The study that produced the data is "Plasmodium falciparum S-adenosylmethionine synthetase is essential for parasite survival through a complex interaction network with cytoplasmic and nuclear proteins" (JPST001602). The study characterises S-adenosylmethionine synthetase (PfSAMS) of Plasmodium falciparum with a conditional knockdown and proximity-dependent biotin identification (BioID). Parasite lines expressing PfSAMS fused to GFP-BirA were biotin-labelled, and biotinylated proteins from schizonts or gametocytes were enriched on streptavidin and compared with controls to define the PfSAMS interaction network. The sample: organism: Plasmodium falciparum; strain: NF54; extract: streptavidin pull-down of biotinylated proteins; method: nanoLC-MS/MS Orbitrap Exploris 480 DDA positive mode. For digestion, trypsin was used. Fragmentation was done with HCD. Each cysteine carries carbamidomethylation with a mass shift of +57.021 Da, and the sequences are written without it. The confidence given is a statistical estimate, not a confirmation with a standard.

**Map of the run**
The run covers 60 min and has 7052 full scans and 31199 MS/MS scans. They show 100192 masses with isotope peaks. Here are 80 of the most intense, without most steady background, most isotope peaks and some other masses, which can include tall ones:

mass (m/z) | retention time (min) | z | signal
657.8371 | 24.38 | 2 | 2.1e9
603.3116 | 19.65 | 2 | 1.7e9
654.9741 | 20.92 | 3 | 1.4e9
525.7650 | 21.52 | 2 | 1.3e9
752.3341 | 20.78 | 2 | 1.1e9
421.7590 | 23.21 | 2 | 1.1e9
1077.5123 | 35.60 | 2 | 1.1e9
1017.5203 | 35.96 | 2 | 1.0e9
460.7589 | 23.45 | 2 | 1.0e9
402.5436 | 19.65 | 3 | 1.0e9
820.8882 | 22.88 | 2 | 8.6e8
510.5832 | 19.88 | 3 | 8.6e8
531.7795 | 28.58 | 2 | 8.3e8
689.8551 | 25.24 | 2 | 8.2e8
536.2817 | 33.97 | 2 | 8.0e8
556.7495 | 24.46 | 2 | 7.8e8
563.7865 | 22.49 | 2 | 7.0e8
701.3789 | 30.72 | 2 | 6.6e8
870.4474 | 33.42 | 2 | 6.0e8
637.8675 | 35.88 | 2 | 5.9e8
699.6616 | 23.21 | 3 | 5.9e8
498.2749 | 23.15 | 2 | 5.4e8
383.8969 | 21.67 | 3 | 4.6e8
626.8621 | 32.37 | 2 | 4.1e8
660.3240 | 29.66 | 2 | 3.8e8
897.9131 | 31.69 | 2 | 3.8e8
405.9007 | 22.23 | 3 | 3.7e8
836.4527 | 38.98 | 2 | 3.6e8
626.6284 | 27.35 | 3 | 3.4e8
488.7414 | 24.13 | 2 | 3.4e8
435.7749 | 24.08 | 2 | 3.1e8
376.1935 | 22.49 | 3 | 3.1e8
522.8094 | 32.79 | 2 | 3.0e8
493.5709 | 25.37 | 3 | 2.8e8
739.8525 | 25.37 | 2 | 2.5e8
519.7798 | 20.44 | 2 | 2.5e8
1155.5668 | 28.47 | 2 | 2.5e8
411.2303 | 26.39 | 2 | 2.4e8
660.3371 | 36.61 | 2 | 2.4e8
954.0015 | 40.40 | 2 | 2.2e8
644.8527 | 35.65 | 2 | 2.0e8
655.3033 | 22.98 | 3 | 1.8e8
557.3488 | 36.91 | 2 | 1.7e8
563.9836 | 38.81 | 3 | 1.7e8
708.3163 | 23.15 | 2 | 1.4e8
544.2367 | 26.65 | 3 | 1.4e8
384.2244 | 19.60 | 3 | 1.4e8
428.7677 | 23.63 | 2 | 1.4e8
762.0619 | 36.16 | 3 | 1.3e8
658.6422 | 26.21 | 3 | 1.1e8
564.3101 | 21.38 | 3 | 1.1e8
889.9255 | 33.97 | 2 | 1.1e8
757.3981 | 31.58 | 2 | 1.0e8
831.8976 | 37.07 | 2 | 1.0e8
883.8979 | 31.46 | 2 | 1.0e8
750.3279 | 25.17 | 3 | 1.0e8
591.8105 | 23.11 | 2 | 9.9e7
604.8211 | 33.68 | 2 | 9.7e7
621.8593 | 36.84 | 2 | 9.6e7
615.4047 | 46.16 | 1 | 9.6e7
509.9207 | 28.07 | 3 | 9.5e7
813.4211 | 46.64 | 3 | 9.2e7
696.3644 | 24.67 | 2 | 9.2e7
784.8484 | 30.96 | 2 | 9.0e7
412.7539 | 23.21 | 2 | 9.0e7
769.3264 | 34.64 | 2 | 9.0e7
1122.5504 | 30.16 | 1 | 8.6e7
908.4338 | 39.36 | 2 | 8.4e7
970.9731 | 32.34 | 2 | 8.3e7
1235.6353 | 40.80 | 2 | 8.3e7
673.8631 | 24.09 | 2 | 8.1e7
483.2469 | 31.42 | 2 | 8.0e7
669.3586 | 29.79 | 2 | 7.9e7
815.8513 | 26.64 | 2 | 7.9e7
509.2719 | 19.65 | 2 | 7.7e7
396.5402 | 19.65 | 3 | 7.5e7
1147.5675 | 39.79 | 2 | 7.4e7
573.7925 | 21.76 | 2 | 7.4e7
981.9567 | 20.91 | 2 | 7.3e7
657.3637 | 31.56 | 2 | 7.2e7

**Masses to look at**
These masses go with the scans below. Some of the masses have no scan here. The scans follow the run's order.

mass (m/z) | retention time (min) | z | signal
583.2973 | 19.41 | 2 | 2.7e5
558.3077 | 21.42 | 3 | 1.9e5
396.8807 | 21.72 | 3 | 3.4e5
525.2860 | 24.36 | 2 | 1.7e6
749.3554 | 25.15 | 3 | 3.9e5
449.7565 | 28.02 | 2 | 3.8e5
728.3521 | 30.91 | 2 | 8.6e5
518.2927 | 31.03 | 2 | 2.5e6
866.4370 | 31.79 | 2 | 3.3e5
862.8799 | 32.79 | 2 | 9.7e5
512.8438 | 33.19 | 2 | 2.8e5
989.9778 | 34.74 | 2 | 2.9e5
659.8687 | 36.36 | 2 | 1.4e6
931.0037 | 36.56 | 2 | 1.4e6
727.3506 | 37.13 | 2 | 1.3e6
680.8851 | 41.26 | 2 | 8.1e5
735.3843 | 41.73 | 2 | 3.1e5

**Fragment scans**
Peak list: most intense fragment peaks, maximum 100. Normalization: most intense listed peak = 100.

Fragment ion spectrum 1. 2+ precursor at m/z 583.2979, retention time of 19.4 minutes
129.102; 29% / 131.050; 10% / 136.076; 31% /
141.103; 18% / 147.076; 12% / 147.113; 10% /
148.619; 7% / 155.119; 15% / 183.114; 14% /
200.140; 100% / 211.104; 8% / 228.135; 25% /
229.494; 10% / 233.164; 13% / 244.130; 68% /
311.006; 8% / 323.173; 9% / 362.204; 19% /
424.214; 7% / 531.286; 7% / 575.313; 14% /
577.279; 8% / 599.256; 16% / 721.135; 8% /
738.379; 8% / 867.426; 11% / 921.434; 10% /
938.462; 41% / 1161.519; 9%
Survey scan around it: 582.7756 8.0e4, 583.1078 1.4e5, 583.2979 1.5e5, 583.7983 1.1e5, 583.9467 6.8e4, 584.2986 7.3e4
Interpreted peaks: 200.140 a2 | 938.462 y8 | 136.076 immonium Y | 129.102 y1-H2O | 228.135 b2 | 362.204 y3 | 575.313 y5 | 867.426 y7 | 921.434 y8-NH3 | 147.113 y1 | 738.379 y6
Candidate: NIAEYNVNTK
ID confidence: almost certain
Alternatives: none

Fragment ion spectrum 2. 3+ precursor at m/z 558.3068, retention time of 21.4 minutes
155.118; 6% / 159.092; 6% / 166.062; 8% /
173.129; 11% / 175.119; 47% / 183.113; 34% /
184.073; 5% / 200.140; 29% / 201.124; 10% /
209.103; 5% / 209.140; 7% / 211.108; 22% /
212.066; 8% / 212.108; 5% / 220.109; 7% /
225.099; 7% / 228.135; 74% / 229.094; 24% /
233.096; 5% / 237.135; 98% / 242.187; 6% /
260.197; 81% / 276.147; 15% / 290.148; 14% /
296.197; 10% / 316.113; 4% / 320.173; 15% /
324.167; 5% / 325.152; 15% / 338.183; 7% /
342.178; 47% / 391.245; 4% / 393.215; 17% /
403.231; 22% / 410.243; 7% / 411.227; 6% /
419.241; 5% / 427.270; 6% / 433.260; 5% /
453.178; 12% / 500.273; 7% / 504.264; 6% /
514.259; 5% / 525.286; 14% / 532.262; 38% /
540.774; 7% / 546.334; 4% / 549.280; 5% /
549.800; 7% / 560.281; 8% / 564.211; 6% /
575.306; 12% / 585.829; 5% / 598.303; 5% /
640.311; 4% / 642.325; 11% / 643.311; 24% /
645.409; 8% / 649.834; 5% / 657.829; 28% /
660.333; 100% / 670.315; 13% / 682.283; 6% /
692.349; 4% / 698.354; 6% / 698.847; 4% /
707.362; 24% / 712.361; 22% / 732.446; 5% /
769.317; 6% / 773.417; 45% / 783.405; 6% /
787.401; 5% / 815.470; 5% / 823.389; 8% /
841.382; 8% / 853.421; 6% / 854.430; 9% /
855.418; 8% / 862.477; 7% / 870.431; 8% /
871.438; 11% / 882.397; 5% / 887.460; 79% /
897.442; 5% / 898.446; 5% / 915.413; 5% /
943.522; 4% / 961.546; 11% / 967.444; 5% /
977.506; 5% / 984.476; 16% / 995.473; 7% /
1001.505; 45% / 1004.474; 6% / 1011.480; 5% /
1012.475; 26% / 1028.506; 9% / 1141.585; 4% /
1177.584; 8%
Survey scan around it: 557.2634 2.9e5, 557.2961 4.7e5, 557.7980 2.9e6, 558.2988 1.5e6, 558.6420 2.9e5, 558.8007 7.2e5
Interpreted peaks: 237.135 b2 | 260.197 y2 | 707.362 b13^2 | 712.361 y6 | 320.173 b3 | 525.286 y14^3 | 575.306 y5 | 961.546 b9 | 296.197 T[-18.0106]VL internal | 1028.506 y9 | 645.409 b6 | 823.389 y7-NH3 | 549.800 b10^2 | 209.140 a2 | 242.187 y2-H2O | 504.264 y4 | 698.354 b13-H2O^2 | 732.446 b7 | 1011.480 y9-NH3 | 815.470 b8-H2O | 419.241 b4 | 943.522 b9-H2O | 316.113 AED internal | 698.847 b13-NH3^2 | 1141.585 y10 | 391.245 a4
Candidate: VHT[-18.0106]VLISTQHAEDIK
ID confidence: more likely than not
Alternatives: none

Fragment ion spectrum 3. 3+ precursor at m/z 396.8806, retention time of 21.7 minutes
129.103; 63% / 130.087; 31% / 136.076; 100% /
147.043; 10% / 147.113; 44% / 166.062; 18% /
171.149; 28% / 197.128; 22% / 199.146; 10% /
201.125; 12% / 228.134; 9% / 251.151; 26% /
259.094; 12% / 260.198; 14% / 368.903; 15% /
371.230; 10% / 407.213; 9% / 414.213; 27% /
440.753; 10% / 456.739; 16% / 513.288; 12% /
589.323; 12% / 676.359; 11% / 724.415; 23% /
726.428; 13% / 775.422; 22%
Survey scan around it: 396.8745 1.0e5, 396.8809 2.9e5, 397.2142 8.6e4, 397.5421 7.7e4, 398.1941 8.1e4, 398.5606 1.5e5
Interpreted peaks: 136.076 immonium Y | 129.103 y1-H2O | 147.113 y1 | 130.087 y1-NH3 | 414.213 b3 | 251.151 IH internal | 775.422 y7 | 456.739 y8^2 | 260.198 y2 | 589.323 y5 | 259.094 EE internal | 513.288 b4 | 676.359 y6 | 371.230 y3-H2O
Candidate: YIHVSAEEIK
ID confidence: almost certain
Alternatives: none

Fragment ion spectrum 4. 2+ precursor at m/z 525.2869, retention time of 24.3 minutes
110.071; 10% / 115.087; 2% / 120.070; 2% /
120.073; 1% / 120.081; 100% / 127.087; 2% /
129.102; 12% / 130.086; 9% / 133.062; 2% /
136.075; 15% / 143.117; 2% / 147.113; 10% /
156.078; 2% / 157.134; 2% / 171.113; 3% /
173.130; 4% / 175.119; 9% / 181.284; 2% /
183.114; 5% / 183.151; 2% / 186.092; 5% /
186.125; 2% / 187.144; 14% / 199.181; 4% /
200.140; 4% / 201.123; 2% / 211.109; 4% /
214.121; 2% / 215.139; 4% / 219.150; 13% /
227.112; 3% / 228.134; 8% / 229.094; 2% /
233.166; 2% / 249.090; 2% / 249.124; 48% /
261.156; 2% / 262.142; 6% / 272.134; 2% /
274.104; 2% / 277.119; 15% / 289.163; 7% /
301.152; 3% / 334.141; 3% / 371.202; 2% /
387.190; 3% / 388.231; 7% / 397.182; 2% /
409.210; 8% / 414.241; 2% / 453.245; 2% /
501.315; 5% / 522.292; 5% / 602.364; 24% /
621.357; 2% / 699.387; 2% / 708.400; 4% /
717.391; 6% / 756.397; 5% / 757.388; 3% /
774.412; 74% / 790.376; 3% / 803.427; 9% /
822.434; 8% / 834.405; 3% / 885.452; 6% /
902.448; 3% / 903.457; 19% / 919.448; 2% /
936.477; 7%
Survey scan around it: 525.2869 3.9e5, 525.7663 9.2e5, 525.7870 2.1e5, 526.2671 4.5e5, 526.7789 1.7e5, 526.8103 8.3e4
Interpreted peaks: 120.081 immonium F | 903.457 b8 | 129.102 y1-H2O | 147.113 y1 | 130.086 y1-NH3 | 228.134 b2 | 822.434 y7 | 409.210 y3 | 936.477 y8 | 262.142 y2 | 885.452 b8-H2O | 522.292 y4 | 211.109 b2-NH3 | 708.400 y6 | 200.140 a2 | 301.152 NSV internal | 919.448 y8-NH3 | 621.357 y5
Candidate: INNSVIFDK
ID confidence: almost certain
Alternatives: none
Probably mixed in: FEGDTLVNR/2 at m/z 525.77, with 175.119 y1 | 277.119 b2 | 289.163 y2 | 334.141 b3 | 388.231 y3 | 501.315 y4 | 602.364 y5 | 717.391 y6 | 774.412 y7

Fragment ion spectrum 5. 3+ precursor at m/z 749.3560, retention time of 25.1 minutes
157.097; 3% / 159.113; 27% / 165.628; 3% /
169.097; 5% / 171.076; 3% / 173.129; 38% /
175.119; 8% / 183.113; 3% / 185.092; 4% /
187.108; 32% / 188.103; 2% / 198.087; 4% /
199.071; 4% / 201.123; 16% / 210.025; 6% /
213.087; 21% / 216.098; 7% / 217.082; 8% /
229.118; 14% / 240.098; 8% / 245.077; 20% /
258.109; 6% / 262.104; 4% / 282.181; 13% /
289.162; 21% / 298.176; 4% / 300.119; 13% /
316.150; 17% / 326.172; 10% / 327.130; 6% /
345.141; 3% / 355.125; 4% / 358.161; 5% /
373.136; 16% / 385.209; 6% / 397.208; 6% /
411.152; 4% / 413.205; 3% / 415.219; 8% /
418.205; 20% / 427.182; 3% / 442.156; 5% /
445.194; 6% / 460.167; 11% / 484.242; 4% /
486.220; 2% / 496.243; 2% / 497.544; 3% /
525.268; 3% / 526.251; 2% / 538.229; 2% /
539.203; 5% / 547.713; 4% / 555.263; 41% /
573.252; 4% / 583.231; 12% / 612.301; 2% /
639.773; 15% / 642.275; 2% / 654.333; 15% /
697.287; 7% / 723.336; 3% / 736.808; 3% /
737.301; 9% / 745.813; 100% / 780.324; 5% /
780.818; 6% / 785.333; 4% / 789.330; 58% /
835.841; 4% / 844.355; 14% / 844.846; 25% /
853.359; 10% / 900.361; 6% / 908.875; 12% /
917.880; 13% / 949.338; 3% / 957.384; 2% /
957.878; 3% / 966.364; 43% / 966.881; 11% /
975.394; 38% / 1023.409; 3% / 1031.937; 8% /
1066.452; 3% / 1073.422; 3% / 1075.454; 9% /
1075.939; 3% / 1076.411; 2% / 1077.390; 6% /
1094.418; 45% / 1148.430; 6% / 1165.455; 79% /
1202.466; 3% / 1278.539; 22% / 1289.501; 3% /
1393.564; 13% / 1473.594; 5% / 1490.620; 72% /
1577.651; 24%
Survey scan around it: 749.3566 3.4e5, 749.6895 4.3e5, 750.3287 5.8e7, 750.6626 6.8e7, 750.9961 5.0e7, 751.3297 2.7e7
Interpreted peaks: none made
Candidate: no peptide assigned

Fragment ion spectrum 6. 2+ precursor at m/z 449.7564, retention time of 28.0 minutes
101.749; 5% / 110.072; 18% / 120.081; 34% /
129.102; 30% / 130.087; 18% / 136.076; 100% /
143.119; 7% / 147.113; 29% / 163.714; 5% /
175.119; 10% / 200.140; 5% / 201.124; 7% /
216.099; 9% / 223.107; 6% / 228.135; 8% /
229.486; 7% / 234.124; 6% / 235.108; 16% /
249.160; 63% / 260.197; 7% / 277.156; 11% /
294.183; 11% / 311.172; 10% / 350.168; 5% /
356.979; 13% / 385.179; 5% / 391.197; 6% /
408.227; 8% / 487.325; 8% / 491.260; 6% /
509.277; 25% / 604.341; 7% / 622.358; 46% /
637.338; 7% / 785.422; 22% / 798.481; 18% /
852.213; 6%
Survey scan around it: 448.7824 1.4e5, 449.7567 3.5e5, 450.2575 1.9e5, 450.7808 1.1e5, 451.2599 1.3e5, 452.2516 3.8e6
Interpreted peaks: 136.076 immonium Y | 249.160 a2 | 622.358 y5 | 120.081 immonium F | 129.102 y1-H2O | 147.113 y1 | 509.277 y4 | 785.422 y6 | 130.087 y1-NH3 | 277.156 b2 | 294.183 y2 | 216.099 TN internal | 408.227 y3 | 604.341 y5-H2O | 391.197 y3-NH3 | 491.260 y4-H2O
Candidate: LYLTNFK
ID confidence: almost certain
Alternatives: none

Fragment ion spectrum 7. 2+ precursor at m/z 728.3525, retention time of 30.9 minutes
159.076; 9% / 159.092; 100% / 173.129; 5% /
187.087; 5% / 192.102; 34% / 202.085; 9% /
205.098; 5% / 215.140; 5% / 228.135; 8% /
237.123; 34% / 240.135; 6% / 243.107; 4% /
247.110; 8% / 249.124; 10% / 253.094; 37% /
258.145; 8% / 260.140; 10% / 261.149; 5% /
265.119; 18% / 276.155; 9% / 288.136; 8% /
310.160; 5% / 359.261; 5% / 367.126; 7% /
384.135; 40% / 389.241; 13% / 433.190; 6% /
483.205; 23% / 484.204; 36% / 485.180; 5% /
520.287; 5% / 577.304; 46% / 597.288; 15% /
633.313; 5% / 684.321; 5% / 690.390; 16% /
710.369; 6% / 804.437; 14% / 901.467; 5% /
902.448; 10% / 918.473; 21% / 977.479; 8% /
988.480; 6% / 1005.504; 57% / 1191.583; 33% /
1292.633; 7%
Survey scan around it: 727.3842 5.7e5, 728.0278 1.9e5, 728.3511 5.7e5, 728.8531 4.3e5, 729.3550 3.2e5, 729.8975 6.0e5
Interpreted peaks: 159.092 immonium W | 1005.504 y9 | 577.304 y5 | 237.123 a2 | 1191.583 y10 | 918.473 y8 | 265.119 b2 | 690.390 y6 | 804.437 y7 | 389.241 y3 | 260.140 TW-CO internal | 276.155 y2 | 202.085 SN internal | 288.136 TW internal | 228.135 NI internal | 247.110 b2-H2O | 258.145 y2-H2O | 1292.633 y11 | 433.190 b3-H2O | 988.480 y9-NH3 | 520.287 y4
Candidate: YTWSNNIGMLEK
ID confidence: almost certain
Alternatives: none

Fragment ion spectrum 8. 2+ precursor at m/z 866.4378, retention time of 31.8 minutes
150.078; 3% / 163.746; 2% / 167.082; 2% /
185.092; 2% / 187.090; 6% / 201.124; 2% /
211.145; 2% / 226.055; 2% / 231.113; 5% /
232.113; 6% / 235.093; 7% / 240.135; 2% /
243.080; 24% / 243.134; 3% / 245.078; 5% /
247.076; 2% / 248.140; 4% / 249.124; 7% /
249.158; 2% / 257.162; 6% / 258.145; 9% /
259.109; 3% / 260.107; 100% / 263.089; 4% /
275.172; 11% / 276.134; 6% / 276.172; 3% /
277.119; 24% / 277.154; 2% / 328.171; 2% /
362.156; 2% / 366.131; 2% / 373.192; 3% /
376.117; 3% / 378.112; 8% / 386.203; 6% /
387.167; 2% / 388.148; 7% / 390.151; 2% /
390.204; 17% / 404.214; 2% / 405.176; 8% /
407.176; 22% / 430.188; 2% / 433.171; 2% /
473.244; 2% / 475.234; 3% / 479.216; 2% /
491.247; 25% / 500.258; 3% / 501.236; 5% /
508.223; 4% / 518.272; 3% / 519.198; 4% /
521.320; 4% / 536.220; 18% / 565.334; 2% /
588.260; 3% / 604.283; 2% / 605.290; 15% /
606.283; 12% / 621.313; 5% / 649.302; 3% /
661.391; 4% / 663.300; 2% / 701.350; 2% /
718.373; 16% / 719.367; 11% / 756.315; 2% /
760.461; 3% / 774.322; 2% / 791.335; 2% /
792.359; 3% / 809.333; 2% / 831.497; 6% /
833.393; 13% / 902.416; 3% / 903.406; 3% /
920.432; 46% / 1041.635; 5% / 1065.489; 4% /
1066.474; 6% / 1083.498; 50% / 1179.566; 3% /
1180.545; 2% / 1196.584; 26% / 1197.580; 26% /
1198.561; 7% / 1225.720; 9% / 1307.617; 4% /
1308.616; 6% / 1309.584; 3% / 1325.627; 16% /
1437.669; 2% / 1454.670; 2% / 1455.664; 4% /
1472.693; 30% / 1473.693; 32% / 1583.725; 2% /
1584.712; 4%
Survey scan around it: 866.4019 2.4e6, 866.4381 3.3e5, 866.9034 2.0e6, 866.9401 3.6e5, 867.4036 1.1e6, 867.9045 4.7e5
Interpreted peaks: 275.172 y2 | 258.145 y2-NH3 | 1225.720 y12 | 378.112 b3 | 235.093 a2 | 831.497 y8 | 257.162 y2-H2O | 1041.635 y10 | 245.078 b2-H2O | 263.089 b2 | 661.391 y6 | 521.320 y10^2 | 760.461 y7
Candidate: MMDEPSPIAVTTIAQK
ID confidence: highly likely
Alternatives: none

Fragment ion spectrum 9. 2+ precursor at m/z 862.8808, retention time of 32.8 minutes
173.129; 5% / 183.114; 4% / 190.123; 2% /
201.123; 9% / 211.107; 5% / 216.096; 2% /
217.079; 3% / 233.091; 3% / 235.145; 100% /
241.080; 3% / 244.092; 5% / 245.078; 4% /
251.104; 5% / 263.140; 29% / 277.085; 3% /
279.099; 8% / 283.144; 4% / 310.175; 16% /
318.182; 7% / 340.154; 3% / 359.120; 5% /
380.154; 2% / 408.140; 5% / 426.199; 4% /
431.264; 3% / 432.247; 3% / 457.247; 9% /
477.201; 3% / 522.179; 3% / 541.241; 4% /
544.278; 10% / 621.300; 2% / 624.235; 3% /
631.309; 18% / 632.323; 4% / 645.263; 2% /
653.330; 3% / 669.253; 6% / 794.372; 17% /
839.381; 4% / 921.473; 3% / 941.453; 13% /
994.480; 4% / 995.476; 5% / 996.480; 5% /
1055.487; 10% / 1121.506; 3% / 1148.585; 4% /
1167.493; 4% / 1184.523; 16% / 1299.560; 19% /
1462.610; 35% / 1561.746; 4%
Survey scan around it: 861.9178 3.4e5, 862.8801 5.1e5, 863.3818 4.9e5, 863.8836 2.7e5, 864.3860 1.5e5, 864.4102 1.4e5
Interpreted peaks: 235.145 a2 | 1462.610 y11 | 263.140 b2 | 1299.560 y10 | 631.309 y5 | 794.372 y6 | 310.175 y2 | 1184.523 y9 | 941.453 y7 | 1055.487 y8 | 544.278 y4 | 457.247 y3 | 279.099 YD internal | 359.120 DEN internal | 251.104 YS internal | 408.140 YDE internal | 244.092 EN internal | 245.078 DE internal | 1167.493 y9-NH3 | 426.199 b3 | 233.091 YS-H2O internal | 216.096 EN-CO internal
Candidate: YVYDENFYSSFYK
ID confidence: almost certain
Alternatives: none

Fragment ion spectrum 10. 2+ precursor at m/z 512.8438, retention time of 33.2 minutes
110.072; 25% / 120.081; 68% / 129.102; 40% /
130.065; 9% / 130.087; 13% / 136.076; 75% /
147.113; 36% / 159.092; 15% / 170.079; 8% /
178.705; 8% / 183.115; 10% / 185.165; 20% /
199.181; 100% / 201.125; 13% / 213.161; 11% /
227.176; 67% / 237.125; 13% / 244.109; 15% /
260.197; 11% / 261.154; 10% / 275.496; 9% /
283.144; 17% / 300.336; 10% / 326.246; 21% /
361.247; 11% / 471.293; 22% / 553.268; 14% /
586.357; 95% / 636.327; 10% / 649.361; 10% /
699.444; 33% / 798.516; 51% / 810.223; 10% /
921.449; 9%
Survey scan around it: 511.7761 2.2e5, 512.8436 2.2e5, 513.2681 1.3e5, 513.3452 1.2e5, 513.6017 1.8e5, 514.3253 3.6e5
Interpreted peaks: 199.181 a2 | 586.357 y5 | 227.176 b2 | 798.516 y7 | 129.102 y1-H2O | 147.113 y1 | 699.444 y6 | 471.293 y4-H2O | 326.246 b3 | 185.165 LV-CO internal | 130.087 y1-NH3 | 260.197 y2 | 361.247 y3 | 213.161 LV internal
Candidate: LLVLPQTLK
ID confidence: almost certain
Alternatives: none

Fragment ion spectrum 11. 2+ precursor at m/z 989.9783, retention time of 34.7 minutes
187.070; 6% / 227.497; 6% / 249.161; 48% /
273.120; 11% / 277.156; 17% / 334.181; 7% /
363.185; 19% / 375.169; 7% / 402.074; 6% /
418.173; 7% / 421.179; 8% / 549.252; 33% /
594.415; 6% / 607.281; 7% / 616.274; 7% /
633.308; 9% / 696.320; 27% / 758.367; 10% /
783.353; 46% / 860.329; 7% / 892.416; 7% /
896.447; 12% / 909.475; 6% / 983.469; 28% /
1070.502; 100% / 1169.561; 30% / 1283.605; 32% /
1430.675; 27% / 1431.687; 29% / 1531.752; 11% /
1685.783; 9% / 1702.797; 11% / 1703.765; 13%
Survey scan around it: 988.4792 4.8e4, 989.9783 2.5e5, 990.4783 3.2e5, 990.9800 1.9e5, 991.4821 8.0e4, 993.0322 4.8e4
Interpreted peaks: 1070.502 y10 | 249.161 a2 | 783.353 y7 | 549.252 y5 | 1283.605 b12 | 1169.561 y11 | 1431.687 b13+i | 983.469 y9 | 1430.675 b13 | 696.320 y6 | 363.185 y3 | 277.156 b2 | 896.447 y8 | 273.120 GNT internal | 1531.752 y14 | 1702.797 y16 | 1685.783 y16-NH3 | 633.308 y12-H2O^2 | 892.416 b8-NH3 | 334.181 b3 | 187.070 GE internal
Candidate: LYGNTFNVSSLSFGETDK
ID confidence: almost certain
Alternatives: none

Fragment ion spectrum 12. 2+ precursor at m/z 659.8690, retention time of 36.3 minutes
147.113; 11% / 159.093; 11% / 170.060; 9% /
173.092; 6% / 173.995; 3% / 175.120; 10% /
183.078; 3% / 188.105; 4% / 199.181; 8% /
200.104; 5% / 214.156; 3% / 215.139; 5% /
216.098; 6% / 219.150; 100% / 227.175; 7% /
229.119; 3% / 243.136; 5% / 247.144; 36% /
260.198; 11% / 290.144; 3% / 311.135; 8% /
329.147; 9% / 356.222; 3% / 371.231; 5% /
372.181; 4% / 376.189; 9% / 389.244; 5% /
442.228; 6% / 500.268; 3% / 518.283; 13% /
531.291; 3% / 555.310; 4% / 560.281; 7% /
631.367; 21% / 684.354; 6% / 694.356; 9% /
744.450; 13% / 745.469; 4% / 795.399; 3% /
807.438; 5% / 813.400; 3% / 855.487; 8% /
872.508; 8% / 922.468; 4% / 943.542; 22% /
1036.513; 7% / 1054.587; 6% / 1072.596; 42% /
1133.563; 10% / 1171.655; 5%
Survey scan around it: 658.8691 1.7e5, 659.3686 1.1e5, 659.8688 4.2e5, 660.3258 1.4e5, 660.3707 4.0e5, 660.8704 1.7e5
Interpreted peaks: 219.150 a2 | 1072.596 y9 | 247.144 b2 | 943.542 y8 | 631.367 y5 | 518.283 y4 | 744.450 y6 | 147.113 y1 | 260.198 y2 | 329.147 EAQ internal | 376.189 b3 | 311.135 EAQ-H2O internal | 199.181 IL-CO internal | 855.487 y7-NH3 | 872.508 y7 | 227.175 IL internal | 1054.587 y9-H2O | 442.228 EAQI internal | 200.104 AQ internal | 243.136 LE internal | 215.139 LE-CO internal | 1171.655 y10 | 389.244 y3 | 371.231 y3-H2O | 229.119 VE internal | 500.268 y4-H2O | 356.222 ILE internal
Candidate: FVEAQILEELK
ID confidence: almost certain
Alternatives: none

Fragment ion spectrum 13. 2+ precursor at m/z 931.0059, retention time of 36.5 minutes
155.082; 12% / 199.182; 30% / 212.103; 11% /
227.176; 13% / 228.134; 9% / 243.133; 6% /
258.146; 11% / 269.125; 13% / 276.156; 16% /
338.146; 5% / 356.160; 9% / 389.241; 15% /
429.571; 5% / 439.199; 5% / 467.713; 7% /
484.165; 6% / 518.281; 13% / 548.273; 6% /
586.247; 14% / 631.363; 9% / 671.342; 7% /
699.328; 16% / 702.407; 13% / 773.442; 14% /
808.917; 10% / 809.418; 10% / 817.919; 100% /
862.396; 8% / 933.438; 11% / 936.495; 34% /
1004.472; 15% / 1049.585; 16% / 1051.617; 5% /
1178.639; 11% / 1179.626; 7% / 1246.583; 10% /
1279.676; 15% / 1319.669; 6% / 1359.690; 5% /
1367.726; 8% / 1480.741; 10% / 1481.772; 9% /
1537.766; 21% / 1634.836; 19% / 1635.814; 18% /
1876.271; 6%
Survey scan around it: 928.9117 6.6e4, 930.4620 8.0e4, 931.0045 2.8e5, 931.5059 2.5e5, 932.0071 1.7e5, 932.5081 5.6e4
Interpreted peaks: 817.919 y16^2 | 936.495 y8 | 199.182 a2 | 1537.766 y15 | 1634.836 y16 | 276.156 y2 | 1049.585 y9 | 1279.676 y11 | 389.241 y3 | 773.442 y7 | 269.125 PGGG internal | 702.407 y6 | 518.281 y4 | 227.176 b2 | 155.082 PG internal | 1178.639 y10 | 212.103 PGG internal | 258.146 y2-H2O | 809.418 y16-NH3^2 | 808.917 y16-H2O^2 | 1480.741 y14 | 631.363 y5 | 356.160 PGGGS internal | 243.133 EI internal
Candidate: ILPGGGSTEIYAALEIEK
ID confidence: almost certain
Alternatives: none

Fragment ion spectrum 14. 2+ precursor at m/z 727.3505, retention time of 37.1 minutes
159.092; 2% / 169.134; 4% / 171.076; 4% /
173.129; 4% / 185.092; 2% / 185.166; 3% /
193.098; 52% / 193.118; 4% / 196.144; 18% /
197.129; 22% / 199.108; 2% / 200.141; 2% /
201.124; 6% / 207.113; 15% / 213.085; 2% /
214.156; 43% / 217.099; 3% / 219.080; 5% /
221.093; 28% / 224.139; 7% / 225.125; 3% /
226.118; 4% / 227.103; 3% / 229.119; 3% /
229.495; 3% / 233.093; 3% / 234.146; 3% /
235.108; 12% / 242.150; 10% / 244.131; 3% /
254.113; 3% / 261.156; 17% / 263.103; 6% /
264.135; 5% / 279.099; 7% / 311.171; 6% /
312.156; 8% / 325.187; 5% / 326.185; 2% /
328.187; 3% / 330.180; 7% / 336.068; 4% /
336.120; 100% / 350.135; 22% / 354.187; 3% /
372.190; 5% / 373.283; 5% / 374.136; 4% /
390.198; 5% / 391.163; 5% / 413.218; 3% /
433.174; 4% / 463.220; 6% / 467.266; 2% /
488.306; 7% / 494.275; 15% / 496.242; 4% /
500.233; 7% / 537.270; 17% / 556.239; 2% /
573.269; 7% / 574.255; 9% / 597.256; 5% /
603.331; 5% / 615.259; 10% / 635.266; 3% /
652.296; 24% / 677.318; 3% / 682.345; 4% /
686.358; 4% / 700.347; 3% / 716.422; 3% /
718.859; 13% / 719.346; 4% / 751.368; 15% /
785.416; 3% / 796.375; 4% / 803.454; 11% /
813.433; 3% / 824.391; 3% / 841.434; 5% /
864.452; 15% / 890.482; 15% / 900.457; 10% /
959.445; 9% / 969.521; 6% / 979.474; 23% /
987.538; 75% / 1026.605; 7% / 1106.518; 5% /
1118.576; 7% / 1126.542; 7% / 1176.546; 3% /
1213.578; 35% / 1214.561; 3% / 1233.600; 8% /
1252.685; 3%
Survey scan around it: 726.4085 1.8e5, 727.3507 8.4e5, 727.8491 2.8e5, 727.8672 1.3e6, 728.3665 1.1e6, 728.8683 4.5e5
Interpreted peaks: 336.120 b3 | 987.538 y9 | 193.098 a2 | 221.093 b2 | 890.482 y8 | 494.275 y9^2 | 803.454 y7 | 615.259 PSSLDD internal | 1233.600 y11 | 488.306 y4 | 1118.576 y10 | 500.233 PSSLD internal | 969.521 y9-H2O | 603.331 y5 | 373.283 y3 | 716.422 y6
Candidate: GYDMPSSLDDLLK
ID confidence: almost certain
Alternatives: none

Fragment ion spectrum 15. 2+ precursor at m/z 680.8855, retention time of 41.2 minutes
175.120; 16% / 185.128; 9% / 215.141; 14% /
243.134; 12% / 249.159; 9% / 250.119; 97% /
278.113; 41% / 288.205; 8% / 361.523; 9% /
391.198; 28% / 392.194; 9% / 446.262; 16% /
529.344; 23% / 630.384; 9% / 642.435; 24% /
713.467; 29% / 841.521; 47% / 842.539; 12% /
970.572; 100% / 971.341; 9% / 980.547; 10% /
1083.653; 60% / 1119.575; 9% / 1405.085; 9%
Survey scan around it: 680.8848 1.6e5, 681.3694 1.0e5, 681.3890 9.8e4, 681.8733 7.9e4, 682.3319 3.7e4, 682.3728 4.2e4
Interpreted peaks: 970.572 y8 | 250.119 a2 | 1083.653 y9 | 841.521 y7 | 278.113 b2 | 713.467 y6 | 391.198 b3 | 642.435 y5 | 529.344 y4 | 175.120 y1 | 215.141 IE-CO internal | 243.134 IE internal | 185.128 AI internal | 288.205 y2
Candidate: NYIEQAIQLLR
ID confidence: almost certain
Alternatives: none

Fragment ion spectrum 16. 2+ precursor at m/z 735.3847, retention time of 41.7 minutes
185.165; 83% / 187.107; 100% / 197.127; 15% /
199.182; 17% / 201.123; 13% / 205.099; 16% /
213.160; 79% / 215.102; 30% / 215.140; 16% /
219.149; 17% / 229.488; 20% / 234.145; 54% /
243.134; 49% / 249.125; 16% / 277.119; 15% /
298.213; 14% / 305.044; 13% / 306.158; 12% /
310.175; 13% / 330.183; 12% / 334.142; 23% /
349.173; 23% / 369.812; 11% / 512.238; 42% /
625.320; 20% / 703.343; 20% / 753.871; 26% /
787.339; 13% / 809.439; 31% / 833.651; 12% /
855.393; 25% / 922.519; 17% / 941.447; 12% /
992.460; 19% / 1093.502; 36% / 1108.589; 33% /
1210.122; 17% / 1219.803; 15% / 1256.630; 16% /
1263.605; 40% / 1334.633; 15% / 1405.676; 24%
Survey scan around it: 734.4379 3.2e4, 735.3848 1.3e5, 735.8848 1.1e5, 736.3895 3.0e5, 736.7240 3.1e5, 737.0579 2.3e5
Interpreted peaks: 187.107 a2 | 234.145 y2 | 512.238 y4 | 1108.589 y10 | 809.439 y7 | 215.102 b2 | 349.173 y3 | 334.142 FGE internal | 625.320 y5 | 922.519 y8 | 298.213 LAL internal
Candidate: DVFGELALLYN[+0.9840]SK
ID confidence: almost certain
Alternatives: none

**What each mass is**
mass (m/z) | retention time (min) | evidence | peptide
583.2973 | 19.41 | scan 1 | NIAEYNVNTK
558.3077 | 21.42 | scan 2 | VHT[-18.0106]VLISTQHAEDIK (uncertain)
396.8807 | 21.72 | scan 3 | YIHVSAEEIK
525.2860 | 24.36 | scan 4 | INNSVIFDK
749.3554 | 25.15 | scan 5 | unknown
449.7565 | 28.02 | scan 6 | LYLTNFK
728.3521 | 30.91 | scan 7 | YTWSNNIGMLEK
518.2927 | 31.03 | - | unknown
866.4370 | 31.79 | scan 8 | MMDEPSPIAVTTIAQK
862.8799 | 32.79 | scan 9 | YVYDENFYSSFYK
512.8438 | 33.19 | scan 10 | LLVLPQTLK
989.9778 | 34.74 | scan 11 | LYGNTFNVSSLSFGETDK
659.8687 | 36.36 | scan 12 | FVEAQILEELK
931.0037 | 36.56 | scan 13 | ILPGGGSTEIYAALEIEK
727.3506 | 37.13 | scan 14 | GYDMPSSLDDLLK
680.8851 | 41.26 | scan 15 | NYIEQAIQLLR
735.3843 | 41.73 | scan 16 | DVFGELALLYN[+0.9840]SK